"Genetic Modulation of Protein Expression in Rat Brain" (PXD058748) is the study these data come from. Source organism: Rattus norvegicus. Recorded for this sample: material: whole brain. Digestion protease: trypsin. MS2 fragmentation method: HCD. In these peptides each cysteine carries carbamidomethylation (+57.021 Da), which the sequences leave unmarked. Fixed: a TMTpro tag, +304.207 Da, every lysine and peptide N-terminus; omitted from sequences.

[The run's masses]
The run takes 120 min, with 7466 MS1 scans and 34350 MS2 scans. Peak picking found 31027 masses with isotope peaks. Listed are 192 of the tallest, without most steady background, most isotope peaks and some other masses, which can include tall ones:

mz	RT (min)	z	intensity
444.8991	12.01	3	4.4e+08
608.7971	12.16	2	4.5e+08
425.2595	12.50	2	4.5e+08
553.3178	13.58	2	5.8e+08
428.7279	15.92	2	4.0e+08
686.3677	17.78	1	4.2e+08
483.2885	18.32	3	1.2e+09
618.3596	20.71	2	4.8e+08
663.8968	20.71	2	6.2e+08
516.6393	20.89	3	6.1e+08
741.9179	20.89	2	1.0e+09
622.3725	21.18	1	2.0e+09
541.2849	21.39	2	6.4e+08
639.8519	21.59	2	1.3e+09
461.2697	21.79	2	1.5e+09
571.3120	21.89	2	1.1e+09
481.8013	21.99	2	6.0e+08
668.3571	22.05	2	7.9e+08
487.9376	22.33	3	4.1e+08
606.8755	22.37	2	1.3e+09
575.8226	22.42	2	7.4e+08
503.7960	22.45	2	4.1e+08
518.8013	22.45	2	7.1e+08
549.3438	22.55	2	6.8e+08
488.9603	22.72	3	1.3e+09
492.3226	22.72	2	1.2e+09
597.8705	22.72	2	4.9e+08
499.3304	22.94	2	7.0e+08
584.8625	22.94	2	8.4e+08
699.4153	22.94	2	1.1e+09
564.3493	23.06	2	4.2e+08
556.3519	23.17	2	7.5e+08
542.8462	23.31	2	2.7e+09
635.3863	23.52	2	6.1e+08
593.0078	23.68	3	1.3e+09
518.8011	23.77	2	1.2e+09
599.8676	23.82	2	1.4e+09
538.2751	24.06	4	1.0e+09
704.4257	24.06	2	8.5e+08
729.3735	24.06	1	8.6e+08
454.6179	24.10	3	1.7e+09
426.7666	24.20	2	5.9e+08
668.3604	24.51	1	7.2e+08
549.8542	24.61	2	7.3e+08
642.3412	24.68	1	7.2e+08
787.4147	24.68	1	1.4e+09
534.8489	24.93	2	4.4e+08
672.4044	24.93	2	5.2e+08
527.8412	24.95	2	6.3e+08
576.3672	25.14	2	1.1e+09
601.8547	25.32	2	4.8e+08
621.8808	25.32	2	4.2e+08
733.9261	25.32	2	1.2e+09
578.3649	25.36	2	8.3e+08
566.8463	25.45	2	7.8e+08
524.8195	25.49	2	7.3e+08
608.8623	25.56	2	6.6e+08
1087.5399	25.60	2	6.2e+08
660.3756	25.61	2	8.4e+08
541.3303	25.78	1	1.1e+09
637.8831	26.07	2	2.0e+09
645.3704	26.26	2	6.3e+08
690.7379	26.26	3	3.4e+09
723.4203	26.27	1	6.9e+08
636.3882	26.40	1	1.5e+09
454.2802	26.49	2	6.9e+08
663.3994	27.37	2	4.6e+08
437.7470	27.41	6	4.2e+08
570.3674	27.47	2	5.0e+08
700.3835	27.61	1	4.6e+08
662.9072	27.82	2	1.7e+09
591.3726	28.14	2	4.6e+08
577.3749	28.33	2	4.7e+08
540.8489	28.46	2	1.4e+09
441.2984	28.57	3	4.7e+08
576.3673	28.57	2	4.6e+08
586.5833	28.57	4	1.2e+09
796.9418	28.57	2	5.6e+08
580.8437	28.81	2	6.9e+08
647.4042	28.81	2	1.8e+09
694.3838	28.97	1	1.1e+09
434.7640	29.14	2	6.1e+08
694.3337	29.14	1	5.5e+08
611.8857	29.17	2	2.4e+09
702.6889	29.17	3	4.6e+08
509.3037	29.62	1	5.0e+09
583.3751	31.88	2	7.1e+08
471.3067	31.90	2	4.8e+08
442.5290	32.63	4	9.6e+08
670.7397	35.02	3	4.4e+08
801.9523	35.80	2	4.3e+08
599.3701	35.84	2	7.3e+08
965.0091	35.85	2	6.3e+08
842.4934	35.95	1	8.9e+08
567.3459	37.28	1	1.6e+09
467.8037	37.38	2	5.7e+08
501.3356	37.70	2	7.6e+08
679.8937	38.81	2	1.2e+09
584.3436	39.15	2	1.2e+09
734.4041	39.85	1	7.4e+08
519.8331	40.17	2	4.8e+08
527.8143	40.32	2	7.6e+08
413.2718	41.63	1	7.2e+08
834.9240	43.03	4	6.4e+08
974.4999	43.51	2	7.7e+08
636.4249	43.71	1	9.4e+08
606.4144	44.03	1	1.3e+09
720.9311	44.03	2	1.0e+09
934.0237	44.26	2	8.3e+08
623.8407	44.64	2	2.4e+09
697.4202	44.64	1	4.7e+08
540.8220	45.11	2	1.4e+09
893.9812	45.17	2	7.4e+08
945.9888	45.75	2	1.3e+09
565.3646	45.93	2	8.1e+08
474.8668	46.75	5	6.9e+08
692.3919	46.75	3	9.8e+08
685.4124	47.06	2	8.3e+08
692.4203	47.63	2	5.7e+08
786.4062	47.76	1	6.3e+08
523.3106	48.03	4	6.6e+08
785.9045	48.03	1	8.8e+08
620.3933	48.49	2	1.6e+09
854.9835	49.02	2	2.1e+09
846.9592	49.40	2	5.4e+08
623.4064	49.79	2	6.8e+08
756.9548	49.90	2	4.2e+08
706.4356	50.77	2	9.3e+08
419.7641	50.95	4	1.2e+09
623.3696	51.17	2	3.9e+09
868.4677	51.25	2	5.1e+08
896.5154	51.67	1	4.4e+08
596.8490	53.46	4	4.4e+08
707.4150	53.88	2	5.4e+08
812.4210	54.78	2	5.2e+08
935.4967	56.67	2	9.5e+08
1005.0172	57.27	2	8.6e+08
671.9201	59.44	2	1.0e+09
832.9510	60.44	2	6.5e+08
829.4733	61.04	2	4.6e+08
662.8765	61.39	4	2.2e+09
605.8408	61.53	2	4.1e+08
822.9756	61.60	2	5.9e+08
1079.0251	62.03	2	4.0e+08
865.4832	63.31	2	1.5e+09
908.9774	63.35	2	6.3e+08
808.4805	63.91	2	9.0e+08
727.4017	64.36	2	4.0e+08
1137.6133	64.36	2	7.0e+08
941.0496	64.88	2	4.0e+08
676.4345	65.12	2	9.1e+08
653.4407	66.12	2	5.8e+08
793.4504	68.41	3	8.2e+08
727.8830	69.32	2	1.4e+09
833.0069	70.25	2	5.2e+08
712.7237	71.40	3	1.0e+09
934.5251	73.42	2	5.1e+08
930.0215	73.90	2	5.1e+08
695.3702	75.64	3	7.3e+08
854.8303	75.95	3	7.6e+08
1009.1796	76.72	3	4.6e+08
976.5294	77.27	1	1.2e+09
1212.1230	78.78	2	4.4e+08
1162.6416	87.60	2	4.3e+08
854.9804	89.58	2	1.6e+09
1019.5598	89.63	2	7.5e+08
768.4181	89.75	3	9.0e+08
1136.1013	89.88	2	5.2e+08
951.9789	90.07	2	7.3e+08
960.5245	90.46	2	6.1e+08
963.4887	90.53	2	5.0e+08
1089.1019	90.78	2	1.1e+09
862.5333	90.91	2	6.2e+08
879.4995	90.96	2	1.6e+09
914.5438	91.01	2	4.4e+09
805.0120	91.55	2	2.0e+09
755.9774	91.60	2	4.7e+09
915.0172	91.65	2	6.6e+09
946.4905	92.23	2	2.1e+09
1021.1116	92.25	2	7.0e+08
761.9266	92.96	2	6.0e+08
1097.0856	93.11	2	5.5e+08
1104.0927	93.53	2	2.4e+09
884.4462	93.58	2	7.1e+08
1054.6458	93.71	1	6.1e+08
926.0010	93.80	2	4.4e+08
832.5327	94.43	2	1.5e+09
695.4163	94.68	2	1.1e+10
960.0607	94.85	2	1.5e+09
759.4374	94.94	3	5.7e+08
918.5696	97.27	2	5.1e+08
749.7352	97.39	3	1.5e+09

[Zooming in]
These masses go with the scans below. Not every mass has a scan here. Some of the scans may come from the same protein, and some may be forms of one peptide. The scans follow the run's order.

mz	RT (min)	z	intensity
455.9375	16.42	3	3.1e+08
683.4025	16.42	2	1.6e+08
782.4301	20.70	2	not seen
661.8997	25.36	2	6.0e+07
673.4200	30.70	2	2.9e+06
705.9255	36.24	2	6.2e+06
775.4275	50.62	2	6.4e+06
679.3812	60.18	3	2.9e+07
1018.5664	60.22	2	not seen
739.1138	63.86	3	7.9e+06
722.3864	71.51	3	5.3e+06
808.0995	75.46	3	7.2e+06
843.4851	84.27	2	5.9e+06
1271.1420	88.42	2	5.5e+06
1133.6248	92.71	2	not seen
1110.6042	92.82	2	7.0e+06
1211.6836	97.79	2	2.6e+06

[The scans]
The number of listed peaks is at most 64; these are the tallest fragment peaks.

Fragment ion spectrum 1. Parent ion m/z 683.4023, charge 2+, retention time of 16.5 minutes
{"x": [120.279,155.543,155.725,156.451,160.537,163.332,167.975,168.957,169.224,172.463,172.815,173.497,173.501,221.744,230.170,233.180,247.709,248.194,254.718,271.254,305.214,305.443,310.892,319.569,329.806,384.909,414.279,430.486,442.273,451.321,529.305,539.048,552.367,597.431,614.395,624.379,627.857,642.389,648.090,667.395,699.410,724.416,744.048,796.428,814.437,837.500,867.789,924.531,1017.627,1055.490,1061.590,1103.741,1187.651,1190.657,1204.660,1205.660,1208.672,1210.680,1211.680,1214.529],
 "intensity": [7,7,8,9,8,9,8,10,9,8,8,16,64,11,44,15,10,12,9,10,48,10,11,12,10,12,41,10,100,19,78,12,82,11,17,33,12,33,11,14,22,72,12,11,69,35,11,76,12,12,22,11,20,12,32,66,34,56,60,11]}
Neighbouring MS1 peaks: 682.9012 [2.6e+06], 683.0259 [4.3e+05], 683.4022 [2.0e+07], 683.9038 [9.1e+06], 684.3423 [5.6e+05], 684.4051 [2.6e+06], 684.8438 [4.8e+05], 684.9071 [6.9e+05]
Fragment matches: 305.214 [intact tag] | 414.279 [a1] | 442.273 [b1] | 451.321 [y1] | 529.305 [b2] | 552.367 [y2] | 614.395 [a3] | 624.379 [b3-H2O] | 642.389 [b3] | 667.395 [y3] | 699.410 [b4] | 724.416 [y4] | 796.428 [b5-H2O] | 814.437 [b5] | 837.500 [y5] | 924.531 [y6]
Proposed sequence: HSIGDTK (confident)
Protein: Glutaminase kidney isoform, mitochondrial (Gls, P13264)

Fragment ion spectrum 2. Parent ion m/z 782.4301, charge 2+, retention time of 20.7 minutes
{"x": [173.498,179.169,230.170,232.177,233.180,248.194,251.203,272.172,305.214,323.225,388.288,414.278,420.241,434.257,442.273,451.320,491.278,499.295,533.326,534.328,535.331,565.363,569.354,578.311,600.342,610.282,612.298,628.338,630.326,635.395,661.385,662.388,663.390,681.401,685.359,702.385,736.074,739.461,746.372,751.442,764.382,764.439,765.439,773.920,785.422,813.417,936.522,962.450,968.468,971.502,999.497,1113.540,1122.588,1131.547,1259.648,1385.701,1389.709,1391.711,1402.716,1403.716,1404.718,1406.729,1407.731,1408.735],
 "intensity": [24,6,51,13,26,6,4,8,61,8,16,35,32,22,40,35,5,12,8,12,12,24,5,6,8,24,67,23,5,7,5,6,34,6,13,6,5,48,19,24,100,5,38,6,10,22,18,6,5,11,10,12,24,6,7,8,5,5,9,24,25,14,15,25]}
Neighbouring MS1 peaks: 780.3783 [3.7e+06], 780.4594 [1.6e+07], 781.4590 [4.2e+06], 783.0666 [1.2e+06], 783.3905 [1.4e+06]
Fragment matches: 305.214 [intact tag] | 414.278 [a1] | 442.273 [b1] | 451.320 [y1] | 499.295 [b2] | 565.363 [y2] | 600.342 [a3] | 628.338 [b3] | 685.359 [b4] | 751.442 [y3] | 773.920 [prec-NH3²⁺] | 785.422 [a5] | 813.417 [b5] | 936.522 [y5] | 971.502 [a6] | 999.497 [b6] | 1113.540 [b7] | 1122.588 [y7]
Proposed sequence: HGEGQWNK (confident)
Protein: Phosphoglycerate mutase (Bpgm, Q7TP58)

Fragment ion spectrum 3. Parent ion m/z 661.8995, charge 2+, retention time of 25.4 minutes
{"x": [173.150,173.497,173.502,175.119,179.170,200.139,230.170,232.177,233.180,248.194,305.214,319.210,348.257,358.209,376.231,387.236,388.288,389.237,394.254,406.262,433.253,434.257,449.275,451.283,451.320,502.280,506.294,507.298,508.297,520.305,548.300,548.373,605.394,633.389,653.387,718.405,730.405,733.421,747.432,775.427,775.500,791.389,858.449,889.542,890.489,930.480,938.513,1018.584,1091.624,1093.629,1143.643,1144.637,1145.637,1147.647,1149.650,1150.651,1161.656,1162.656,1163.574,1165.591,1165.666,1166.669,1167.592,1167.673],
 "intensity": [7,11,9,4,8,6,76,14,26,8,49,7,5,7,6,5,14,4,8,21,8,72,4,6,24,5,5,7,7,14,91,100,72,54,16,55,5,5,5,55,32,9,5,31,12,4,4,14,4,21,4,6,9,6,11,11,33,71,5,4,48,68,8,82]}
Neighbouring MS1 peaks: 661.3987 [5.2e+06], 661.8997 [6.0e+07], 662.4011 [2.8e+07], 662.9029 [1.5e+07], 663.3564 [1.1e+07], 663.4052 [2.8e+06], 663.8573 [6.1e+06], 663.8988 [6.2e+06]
Fragment matches: 305.214 [intact tag] | 406.262 [a1] | 434.257 [b1] | 451.320 [y1] | 520.305 [a2] | 548.300 [b2] | 548.373 [y2] | 605.394 [y3] | 633.389 [a3] | 653.387 [prec-NH3²⁺] | 718.405 [b4] | 747.432 [a5] | 775.427 [b5] | 775.500 [y5] | 889.542 [y6]
Proposed sequence: ENLGGPK (probable)
Protein: Transmembrane protein 100 (Tmem100, Q569C0)

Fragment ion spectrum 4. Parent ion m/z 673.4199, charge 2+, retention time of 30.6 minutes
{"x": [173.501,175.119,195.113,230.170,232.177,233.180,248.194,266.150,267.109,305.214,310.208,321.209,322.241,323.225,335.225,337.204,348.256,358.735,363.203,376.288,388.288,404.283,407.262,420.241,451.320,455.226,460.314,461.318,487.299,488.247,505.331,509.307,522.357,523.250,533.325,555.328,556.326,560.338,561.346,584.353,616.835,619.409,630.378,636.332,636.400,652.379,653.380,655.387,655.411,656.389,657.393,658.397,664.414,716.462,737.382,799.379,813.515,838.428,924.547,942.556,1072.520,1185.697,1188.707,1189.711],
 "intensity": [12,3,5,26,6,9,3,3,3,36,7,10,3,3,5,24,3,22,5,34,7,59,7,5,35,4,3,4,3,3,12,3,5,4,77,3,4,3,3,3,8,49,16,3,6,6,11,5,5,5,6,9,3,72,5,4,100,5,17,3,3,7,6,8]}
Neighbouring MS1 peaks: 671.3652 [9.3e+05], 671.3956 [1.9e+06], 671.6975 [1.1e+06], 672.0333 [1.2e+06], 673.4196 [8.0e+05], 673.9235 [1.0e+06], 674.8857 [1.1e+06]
Fragment matches: 195.113 [int PP] | 266.150 [int PPA] | 305.214 [intact tag] | 358.735 [y4²⁺] | 363.203 [int PPPA] | 376.288 [a1] | 404.283 [b1] | 407.262 [y5²⁺] | 451.320 [y1] | 505.331 [a2] | 522.357 [y2] | 533.325 [b2] | 619.409 [y3] | 630.378 [b3] | 664.414 [prec-H2O²⁺] | 716.462 [y4] | 813.515 [y5] | 924.547 [y6-H2O] | 942.556 [y6]
Proposed sequence: VEPPPAK (confident)
Protein: Titin (Ttn, A0A8I5ZUN3)

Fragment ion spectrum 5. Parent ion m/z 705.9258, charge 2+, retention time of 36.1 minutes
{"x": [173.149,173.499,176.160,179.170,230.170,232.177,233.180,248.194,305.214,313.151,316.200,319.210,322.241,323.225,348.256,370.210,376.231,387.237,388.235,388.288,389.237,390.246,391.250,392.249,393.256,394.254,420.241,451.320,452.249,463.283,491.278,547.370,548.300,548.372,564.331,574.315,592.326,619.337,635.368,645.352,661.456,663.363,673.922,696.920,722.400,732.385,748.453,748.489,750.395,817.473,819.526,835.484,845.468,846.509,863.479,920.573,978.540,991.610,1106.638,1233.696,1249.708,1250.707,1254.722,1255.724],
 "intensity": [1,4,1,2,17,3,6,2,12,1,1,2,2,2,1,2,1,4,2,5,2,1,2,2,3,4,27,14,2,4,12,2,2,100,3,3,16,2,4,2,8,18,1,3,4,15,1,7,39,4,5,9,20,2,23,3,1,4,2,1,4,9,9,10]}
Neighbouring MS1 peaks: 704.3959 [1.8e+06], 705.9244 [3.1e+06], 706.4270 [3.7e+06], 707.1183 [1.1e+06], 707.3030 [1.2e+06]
Fragment matches: 305.214 [intact tag] | 392.249 [a1] | 420.241 [b1] | 451.320 [y1] | 463.283 [a2] | 491.278 [b2] | 548.372 [y2] | 564.331 [a3] | 574.315 [b3-H2O] | 592.326 [b3] | 635.368 [a4] | 645.352 [b4-H2O] | 661.456 [y3] | 663.363 [b4] | 696.920 [prec-H2O²⁺] | 722.400 [a5] | 732.385 [b5-H2O] | 748.489 [y4] | 750.395 [b5] | 819.526 [y5] | 835.484 [a6] | 845.468 [b6-H2O] | 863.479 [b6] | 920.573 [y6] | 991.610 [y7]
Proposed sequence: DATASLPK (confident)
Protein: Pericentriolar material 1 (Pcm1, A0A8I5ZUW5)

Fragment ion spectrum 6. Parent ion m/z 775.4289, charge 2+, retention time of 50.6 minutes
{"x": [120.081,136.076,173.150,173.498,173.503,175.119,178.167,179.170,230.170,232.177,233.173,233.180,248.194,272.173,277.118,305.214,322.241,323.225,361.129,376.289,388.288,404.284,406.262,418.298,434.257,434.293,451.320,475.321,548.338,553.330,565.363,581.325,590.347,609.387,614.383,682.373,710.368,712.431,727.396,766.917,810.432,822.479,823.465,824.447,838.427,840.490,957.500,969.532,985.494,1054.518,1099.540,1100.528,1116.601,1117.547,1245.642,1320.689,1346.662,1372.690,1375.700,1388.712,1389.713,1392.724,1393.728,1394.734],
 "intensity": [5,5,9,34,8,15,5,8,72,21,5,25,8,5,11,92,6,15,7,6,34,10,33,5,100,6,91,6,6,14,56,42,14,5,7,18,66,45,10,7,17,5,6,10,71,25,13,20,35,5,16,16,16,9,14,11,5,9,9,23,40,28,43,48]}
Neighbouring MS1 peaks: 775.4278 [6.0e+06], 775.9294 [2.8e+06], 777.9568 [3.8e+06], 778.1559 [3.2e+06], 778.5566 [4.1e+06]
Fragment matches: 120.081 [Imm-F] | 277.118 [int FE] | 305.214 [intact tag] | 406.262 [a1] | 434.257 [b1] | 434.293 [y1-NH3] | 451.320 [y1] | 548.338 [y2-NH3] | 553.330 [a2] | 565.363 [y2] | 581.325 [b2] | 682.373 [a3] | 710.368 [b3] | 712.431 [y3] | 766.917 [prec-NH3²⁺] | 810.432 [a4] | 822.479 [y4-H2O] | 823.465 [y4-NH3] | 838.427 [b4] | 840.490 [y4] | 957.500 [a5] | 969.532 [y5] | 985.494 [b5] | 1099.540 [b6] | 1116.601 [y6]
Proposed sequence: EFEQFNK (confident)
Protein: Syndetin (Vps50, F1LSG8)

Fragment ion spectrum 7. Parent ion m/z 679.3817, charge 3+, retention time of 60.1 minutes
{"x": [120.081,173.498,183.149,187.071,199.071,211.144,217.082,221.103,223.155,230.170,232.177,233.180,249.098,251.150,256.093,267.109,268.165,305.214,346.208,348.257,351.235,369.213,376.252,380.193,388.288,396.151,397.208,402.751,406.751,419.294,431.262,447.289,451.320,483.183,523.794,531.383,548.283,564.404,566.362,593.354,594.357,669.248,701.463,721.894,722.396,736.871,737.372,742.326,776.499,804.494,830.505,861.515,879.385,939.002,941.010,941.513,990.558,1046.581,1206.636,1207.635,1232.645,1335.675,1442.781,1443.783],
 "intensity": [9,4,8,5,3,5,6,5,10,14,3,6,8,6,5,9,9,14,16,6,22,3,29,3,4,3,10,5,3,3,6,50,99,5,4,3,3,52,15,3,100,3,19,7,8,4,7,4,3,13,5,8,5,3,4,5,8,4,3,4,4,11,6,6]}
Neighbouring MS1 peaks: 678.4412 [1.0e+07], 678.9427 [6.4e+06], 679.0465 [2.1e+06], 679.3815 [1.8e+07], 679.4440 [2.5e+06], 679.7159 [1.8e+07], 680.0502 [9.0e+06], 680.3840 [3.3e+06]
Fragment matches: 120.081 [Imm-F] | 183.149 [int PL-CO] | 187.071 [int GE] | 199.071 [int ES-H2O] | 211.144 [int PL] | 217.082 [int ES] | 223.155 [int HI-CO] | 249.098 [int EH-H2O] | 251.150 [int HI] | 267.109 [int EH] | 268.165 [int PLG] | 305.214 [intact tag] | 348.257 [a1] | 351.235 [y3²⁺] | 376.252 [b1] | 380.193 [int EHI] | 396.151 [int EEH] | 397.208 [int PLGE] | 406.751 [y4-H2O²⁺] | 419.294 [a2] | 447.289 [b2] | 451.320 [y1] | 483.183 [int SEEH] | 523.794 [y6²⁺] | 564.404 [y2] | 566.362 [a3] | 594.357 [b3] | 701.463 [y3] | 721.894 [y10²⁺] | 722.396 [y10²⁺ M+1] | 736.871 [b11²⁺] | 737.372 [b11²⁺ M+1] | 776.499 [a5] | 804.494 [b5] | 830.505 [y4] | 861.515 [b6] | 990.558 [b7] | 1046.581 [y6] | 1206.636 [b9] | 1207.635 [b9 M+1] | 1232.645 [y8] | 1335.675 [b10] | 1442.781 [y10] | 1443.783 [y10 M+1]
Proposed sequence: AAFPLGESEEHIK (confident)
Protein: Embigin (Emb, O88775)

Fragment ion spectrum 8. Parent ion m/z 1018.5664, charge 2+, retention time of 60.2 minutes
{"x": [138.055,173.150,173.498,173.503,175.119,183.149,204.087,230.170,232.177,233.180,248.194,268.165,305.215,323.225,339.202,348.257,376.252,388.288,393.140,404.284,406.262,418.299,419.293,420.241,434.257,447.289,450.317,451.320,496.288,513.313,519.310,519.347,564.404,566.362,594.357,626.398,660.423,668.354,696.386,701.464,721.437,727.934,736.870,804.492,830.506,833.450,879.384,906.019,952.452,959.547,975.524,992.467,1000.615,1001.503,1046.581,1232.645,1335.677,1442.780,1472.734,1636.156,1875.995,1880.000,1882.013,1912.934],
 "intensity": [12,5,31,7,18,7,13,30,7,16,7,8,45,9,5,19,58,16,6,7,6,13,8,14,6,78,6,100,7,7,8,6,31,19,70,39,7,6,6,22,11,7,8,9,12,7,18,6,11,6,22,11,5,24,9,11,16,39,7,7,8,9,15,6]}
The same neutral mass as scan 7, in a different charge state and at about the same time. Recurring here: scan 7's b11²⁺, y1, y2, y3, y4, y6, y8 and y10.
Fragment matches: 268.165 [int PLG] | 305.215 [intact tag] | 348.257 [a1] | 376.252 [b1] | 419.293 [a2] | 447.289 [b2] | 451.320 [y1] | 564.404 [y2] | 566.362 [a3] | 594.357 [b3] | 701.464 [y3] | 736.870 [b11²⁺] | 804.492 [b5] | 830.506 [y4] | 959.547 [y5] | 1046.581 [y6] | 1232.645 [y8] | 1335.677 [b10] | 1442.780 [y10] | 1472.734 [b11]
Proposed sequence: AAFPLGESEEHIK (confident)
Protein: Embigin (Emb, O88775)

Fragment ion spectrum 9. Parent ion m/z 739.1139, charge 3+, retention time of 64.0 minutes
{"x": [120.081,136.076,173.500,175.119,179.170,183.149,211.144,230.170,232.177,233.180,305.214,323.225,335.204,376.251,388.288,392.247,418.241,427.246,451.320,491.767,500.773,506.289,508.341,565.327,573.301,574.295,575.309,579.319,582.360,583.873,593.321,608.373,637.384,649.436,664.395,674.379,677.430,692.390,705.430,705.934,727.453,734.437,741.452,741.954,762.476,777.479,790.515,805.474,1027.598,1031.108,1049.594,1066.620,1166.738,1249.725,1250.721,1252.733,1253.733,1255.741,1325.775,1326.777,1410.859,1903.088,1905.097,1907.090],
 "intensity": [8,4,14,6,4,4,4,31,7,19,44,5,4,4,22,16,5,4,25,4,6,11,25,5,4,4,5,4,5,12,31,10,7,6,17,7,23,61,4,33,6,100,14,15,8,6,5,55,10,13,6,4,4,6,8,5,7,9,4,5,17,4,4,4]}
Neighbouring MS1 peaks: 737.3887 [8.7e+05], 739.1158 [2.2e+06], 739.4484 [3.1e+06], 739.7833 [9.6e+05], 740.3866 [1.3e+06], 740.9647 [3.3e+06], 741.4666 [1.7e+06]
Fragment matches: 120.081 [Imm-F] | 183.149 [int LP-CO] | 211.144 [int LP] | 305.214 [intact tag] | 392.247 [b1] | 451.320 [y1] | 506.289 [b2] | 508.341 [y2] | 565.327 [a3] | 575.309 [b3-H2O] | 583.873 [y5²⁺] | 593.321 [b3] | 637.384 [y3] | 664.395 [a4] | 674.379 [b4-H2O] | 677.430 [int PFK] | 692.390 [b4] | 705.934 [y7²⁺] | 734.437 [y4] | 741.452 [b8²⁺] | 741.954 [b8²⁺ M+1] | 762.476 [y8²⁺] | 777.479 [a5] | 790.515 [int LPFK] | 805.474 [b5] | 1049.594 [b7] | 1166.738 [y5] | 1410.859 [y7]
Proposed sequence: SNSVLPFKPEGK (confident)
Protein: Immunoglobulin superfamily containing leucine-rich repeat protein 2 (Islr2, M0R4G0)

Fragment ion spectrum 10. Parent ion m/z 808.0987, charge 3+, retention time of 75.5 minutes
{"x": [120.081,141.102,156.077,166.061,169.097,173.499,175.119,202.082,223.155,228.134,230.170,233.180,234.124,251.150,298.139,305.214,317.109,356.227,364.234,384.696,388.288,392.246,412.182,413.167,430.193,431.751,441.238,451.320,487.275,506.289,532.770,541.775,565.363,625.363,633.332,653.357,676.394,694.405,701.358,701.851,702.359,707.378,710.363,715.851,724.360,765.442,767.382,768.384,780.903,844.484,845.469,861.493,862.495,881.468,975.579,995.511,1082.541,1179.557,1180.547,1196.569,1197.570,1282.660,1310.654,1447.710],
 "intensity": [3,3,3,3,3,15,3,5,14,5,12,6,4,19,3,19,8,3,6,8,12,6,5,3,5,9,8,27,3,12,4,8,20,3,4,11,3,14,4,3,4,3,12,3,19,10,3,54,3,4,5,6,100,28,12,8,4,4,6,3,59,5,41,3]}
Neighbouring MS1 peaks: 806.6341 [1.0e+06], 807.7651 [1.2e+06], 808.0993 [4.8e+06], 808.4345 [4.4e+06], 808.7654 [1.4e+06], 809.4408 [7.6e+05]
Fragment matches: 120.081 [Imm-F] | 141.102 [int PA-CO] | 169.097 [int PA] | 202.082 [int NS] | 223.155 [int LH-CO] | 228.134 [int LN] | 251.150 [int LH] | 298.139 [int PAE] | 305.214 [intact tag] | 317.109 [int NSD] | 364.234 [int LHL] | 392.246 [b1] | 412.182 [int PAEN] | 430.193 [int DLNS] | 431.751 [y5²⁺] | 451.320 [y1] | 506.289 [b2] | 565.363 [y2] | 625.363 [a3] | 653.357 [b3] | 676.394 [y3-H2O] | 694.405 [y3] | 715.851 [b10-NH3²⁺] | 724.360 [b10²⁺] | 765.442 [y4] | 768.384 [b4] | 780.903 [b11²⁺] | 844.484 [y5-H2O] | 845.469 [y5-NH3] | 862.495 [y5] | 881.468 [b5] | 975.579 [y6] | 995.511 [b6] | 1082.541 [b7] | 1179.557 [b8-H2O] | 1180.547 [b8-NH3] | 1197.570 [b8] | 1282.660 [a9] | 1310.654 [b9] | 1447.710 [b10]
Proposed sequence: SNFDLNSDLHLPAENK (confident)
Protein: Nardilysin (Nrdc, P47245)

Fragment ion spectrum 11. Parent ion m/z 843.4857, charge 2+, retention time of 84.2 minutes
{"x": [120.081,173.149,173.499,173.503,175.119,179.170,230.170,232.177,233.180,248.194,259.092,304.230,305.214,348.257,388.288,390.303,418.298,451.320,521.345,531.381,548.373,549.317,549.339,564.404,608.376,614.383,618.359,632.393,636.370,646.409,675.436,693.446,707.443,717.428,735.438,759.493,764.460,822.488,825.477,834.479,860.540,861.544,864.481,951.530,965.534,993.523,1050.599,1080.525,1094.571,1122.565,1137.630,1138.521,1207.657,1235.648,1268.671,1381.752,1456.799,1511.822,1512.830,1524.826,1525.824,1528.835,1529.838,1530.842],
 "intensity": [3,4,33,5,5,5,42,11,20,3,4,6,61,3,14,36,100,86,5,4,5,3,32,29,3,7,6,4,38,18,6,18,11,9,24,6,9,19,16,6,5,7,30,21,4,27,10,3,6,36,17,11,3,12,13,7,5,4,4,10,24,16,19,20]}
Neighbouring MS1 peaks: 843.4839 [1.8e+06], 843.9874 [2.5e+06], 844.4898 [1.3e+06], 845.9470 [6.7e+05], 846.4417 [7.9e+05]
Fragment matches: 259.092 [int EE] | 305.214 [intact tag] | 390.303 [a1] | 418.298 [b1] | 451.320 [y1] | 521.345 [a2] | 549.339 [b2] | 564.404 [y2] | 608.376 [a3] | 618.359 [b3-H2O] | 636.370 [b3] | 675.436 [y3-H2O] | 693.446 [y3] | 707.443 [a4] | 717.428 [b4-H2O] | 735.438 [b4] | 822.488 [y4] | 834.479 [prec-H2O²⁺] | 864.481 [b5] | 951.530 [y5] | 965.534 [a6] | 993.523 [b6] | 1050.599 [y6] | 1094.571 [a7] | 1122.565 [b7] | 1137.630 [y7] | 1207.657 [a8] | 1235.648 [b8] | 1268.671 [y8]
Proposed sequence: LMSVEEELK (confident)
Protein: Disabled homolog 2-interacting protein (Dab2ip, Q6P730)

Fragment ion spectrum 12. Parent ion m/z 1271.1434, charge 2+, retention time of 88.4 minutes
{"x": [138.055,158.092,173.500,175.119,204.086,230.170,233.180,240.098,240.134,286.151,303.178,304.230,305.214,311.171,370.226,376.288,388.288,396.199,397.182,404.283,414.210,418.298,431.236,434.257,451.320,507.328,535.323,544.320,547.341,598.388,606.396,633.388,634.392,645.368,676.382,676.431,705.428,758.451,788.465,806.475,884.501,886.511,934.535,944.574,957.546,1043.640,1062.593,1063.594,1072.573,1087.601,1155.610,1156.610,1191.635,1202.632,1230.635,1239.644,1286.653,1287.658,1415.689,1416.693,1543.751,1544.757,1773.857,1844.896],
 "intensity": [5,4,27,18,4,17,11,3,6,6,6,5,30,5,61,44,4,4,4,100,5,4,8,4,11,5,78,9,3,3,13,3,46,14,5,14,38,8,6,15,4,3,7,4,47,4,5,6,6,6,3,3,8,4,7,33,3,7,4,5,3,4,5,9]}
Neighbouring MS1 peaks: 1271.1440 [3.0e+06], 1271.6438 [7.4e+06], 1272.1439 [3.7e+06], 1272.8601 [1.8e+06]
Fragment matches: 158.092 [y1-NH3] | 175.119 [y1] | 286.151 [y2-NH3] | 303.178 [y2] | 305.214 [intact tag] | 376.288 [a1] | 404.283 [b1] | 414.210 [y3-NH3] | 431.236 [y3] | 507.328 [a2] | 535.323 [b2] | 544.320 [y4] | 606.396 [a3] | 634.392 [b3] | 645.368 [y5] | 705.428 [b4] | 758.451 [y6] | 788.465 [b5-H2O] | 806.475 [b5] | 886.511 [y7] | 934.535 [b6] | 957.546 [y8] | 1062.593 [b7] | 1063.594 [b7 M+1] | 1072.573 [y9] | 1191.635 [b8] | 1286.653 [y11-CH4SO] | 1415.689 [y12-CH4SO] | 1416.693 [y12-CH4SO M+1] | 1543.751 [y13-CH4SO] | 1544.757 [y13-CH4SO M+1]
Proposed sequence: VMVATQQEM[Oxidation]MDAQLTLQQR (likely) / VMVATQQEMM[Oxidation]DAQLTLQQR (unlikely)
Positional isomers that this scan does not fully resolve.
Protein: NADH dehydrogenase [ubiquinone] 1 beta subcomplex subunit 7 (Ndufb7, D3ZLT1)

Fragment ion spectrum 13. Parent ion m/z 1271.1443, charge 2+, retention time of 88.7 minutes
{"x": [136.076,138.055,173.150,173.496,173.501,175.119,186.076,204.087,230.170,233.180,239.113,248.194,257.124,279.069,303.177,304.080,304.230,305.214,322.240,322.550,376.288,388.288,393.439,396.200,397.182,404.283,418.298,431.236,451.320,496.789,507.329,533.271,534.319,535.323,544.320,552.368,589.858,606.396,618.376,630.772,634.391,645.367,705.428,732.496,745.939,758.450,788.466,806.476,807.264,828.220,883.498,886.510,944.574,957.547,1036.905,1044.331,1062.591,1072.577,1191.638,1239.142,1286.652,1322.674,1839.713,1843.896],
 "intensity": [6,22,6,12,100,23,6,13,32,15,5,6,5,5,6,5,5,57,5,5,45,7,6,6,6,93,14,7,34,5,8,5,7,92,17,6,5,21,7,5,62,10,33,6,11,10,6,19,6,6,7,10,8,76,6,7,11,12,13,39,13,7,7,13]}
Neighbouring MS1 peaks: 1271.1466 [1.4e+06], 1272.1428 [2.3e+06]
Fragment matches: 175.119 [y1] | 257.124 [int QQ] | 303.177 [y2] | 305.214 [intact tag] | 376.288 [a1] | 404.283 [b1] | 431.236 [y3] | 507.329 [a2] | 535.323 [b2] | 544.320 [y4] | 606.396 [a3] | 634.391 [b3] | 645.367 [y5] | 705.428 [b4] | 758.450 [y6] | 788.466 [b5-H2O] | 806.476 [b5] | 886.510 [y7] | 957.547 [y8] | 1062.591 [b7] | 1072.577 [y9] | 1191.638 [b8] | 1239.142 [prec-CH4SO²⁺] | 1286.652 [y11-CH4SO] | 1322.674 [b9] | 1843.896 [y16-CH4SO]
Proposed sequence: VMVATQQEMM[Oxidation]DAQLTLQQR (probable) / VMVATQQEM[Oxidation]MDAQLTLQQR (unlikely)
Positional isomers that this scan does not fully resolve.
Protein: NADH dehydrogenase [ubiquinone] 1 beta subcomplex subunit 7 (Ndufb7, D3ZLT1)

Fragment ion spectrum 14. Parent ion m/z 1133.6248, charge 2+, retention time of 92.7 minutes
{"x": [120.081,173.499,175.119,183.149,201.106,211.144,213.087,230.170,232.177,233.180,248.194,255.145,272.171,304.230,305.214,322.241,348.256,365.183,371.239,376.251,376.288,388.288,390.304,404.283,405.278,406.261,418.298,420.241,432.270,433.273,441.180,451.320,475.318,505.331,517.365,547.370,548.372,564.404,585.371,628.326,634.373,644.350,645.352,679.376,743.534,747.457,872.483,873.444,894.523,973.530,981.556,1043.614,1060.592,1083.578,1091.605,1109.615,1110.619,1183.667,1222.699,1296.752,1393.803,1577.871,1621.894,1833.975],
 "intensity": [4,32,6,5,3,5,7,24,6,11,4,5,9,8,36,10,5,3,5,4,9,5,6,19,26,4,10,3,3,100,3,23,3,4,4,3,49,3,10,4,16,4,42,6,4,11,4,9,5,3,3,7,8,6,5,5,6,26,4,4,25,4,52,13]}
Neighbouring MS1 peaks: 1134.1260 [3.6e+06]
Fragment matches: 175.119 [y1] | 183.149 [int PL-CO] | 211.144 [int PL] | 213.087 [int PD] | 255.145 [y2-NH3] | 272.171 [y2] | 305.214 [intact tag] | 371.239 [y3] | 405.278 [a1] | 433.273 [b1] | 441.180 [int PDPM] | 585.371 [y5] | 628.326 [b3-NH3] | 645.352 [b3] | 872.483 [y8] | 873.444 [b5] | 973.530 [y9] | 1083.578 [b7] | 1183.667 [y11] | 1296.752 [y12] | 1393.803 [y13] | 1621.894 [y15] | 1833.975 [y17]
Proposed sequence: QPDPMPLPLTASETLVPR (confident)
Protein: Pericentriolar material 1 (Pcm1, A0A8I5ZUW5)

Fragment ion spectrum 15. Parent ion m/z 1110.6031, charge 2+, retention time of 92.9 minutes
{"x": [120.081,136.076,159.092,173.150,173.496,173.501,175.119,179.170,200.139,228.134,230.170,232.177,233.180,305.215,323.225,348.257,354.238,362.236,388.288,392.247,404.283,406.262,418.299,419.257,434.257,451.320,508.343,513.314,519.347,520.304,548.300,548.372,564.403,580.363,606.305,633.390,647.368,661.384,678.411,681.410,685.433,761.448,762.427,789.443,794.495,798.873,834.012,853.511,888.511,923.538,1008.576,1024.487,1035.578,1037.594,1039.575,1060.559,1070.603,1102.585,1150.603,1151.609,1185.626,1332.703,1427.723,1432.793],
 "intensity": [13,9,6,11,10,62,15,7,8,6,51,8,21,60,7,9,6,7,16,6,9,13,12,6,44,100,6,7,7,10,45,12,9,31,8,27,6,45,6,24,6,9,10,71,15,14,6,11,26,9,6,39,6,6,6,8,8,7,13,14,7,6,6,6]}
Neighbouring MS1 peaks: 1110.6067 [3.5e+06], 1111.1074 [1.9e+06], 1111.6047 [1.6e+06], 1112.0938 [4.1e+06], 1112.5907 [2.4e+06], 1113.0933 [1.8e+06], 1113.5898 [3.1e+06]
Fragment matches: 120.081 [Imm-F] | 200.139 [int NI-CO] | 228.134 [int NI] | 305.215 [intact tag] | 406.262 [a1] | 434.257 [b1] | 451.320 [y1] | 520.304 [a2] | 548.300 [b2] | 580.363 [y2] | 633.390 [a3] | 661.384 [b3] | 681.410 [y3] | 761.448 [a4] | 789.443 [b4] | 794.495 [y4] | 888.511 [b5] | 923.538 [y5] | 1035.578 [b6] | 1070.603 [y6] | 1150.603 [b7] | 1151.609 [b7 M+1] | 1185.626 [y7] | 1332.703 [y8]
Proposed sequence: ENIQVFDFELTEK (confident)
Protein: 1,5-anhydro-D-fructose reductase (Akr1e2, Q5U1Y4)

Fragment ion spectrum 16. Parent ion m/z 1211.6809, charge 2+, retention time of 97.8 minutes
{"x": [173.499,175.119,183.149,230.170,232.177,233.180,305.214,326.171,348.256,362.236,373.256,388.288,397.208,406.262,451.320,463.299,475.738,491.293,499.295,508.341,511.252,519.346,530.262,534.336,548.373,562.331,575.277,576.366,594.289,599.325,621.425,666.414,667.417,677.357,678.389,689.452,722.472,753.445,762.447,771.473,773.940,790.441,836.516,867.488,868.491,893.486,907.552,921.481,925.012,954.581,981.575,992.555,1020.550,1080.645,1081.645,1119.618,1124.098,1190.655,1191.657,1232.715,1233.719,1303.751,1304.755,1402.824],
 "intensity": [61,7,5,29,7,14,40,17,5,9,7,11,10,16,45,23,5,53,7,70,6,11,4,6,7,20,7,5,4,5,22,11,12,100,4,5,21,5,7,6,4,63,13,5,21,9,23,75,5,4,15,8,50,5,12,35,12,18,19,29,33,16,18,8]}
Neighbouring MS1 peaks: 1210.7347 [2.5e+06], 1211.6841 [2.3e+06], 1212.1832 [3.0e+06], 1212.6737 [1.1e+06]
Fragment matches: 305.214 [intact tag] | 326.171 [int PLD] | 397.208 [int APLD] | 451.320 [y1] | 463.299 [a1] | 491.293 [b1] | 508.341 [y2] | 511.252 [int PLDAN] | 534.336 [a2] | 562.331 [b2] | 621.425 [y3] | 677.357 [b3] | 722.472 [y4] | 762.447 [a4] | 790.441 [b4] | 836.516 [y5] | 893.486 [a5] | 907.552 [y6] | 921.481 [b5] | 992.555 [a6] | 1020.550 [b6] | 1119.618 [b7] | 1190.655 [b8] | 1191.657 [b8 M+1] | 1232.715 [y9] | 1233.719 [y9 M+1] | 1303.751 [y10] | 1304.755 [y10 M+1] | 1402.824 [y11]
Proposed sequence: WADLMVVAPLDANTLGK (confident)
Protein: Phosphopantothenoylcysteine decarboxylase (Ppcdc, A0A8I6A6H7)

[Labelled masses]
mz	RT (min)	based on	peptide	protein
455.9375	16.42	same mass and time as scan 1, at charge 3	HSIGDTK	Gls
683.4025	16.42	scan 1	HSIGDTK	Gls
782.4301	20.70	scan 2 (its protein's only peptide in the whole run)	HGEGQWNK	Bpgm (rests on one peptide)
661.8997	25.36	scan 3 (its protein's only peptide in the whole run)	ENLGGPK	Tmem100 (rests on one peptide)
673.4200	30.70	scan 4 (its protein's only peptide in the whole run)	VEPPPAK	Ttn (rests on one peptide)
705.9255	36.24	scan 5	DATASLPK	Pcm1
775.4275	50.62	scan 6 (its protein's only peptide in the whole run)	EFEQFNK	Vps50 (rests on one peptide)
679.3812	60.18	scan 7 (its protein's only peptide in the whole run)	AAFPLGESEEHIK	Emb (rests on one peptide)
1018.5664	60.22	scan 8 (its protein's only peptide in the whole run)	AAFPLGESEEHIK	Emb (rests on one peptide)
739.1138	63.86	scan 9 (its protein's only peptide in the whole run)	SNSVLPFKPEGK	Islr2 (rests on one peptide)
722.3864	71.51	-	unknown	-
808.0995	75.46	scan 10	SNFDLNSDLHLPAENK	Nrdc
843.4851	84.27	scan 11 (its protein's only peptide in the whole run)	LMSVEEELK	Dab2ip (rests on one peptide)
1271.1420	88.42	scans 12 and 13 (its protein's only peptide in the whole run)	VMVATQQEMM[Oxidation]DAQLTLQQR (site uncertain)	Ndufb7 (rests on one peptide)
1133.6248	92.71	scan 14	QPDPMPLPLTASETLVPR	Pcm1
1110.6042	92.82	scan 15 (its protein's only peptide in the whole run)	ENIQVFDFELTEK	Akr1e2 (rests on one peptide)
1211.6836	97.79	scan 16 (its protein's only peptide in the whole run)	WADLMVVAPLDANTLGK	Ppcdc (rests on one peptide)

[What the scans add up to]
- Scans 5 and 14: 2 peptides of Pericentriolar material 1 (Pcm1, A0A8I5ZUW5). These scans cover residues 155-162 and 2004-2021 of its 2128 residues.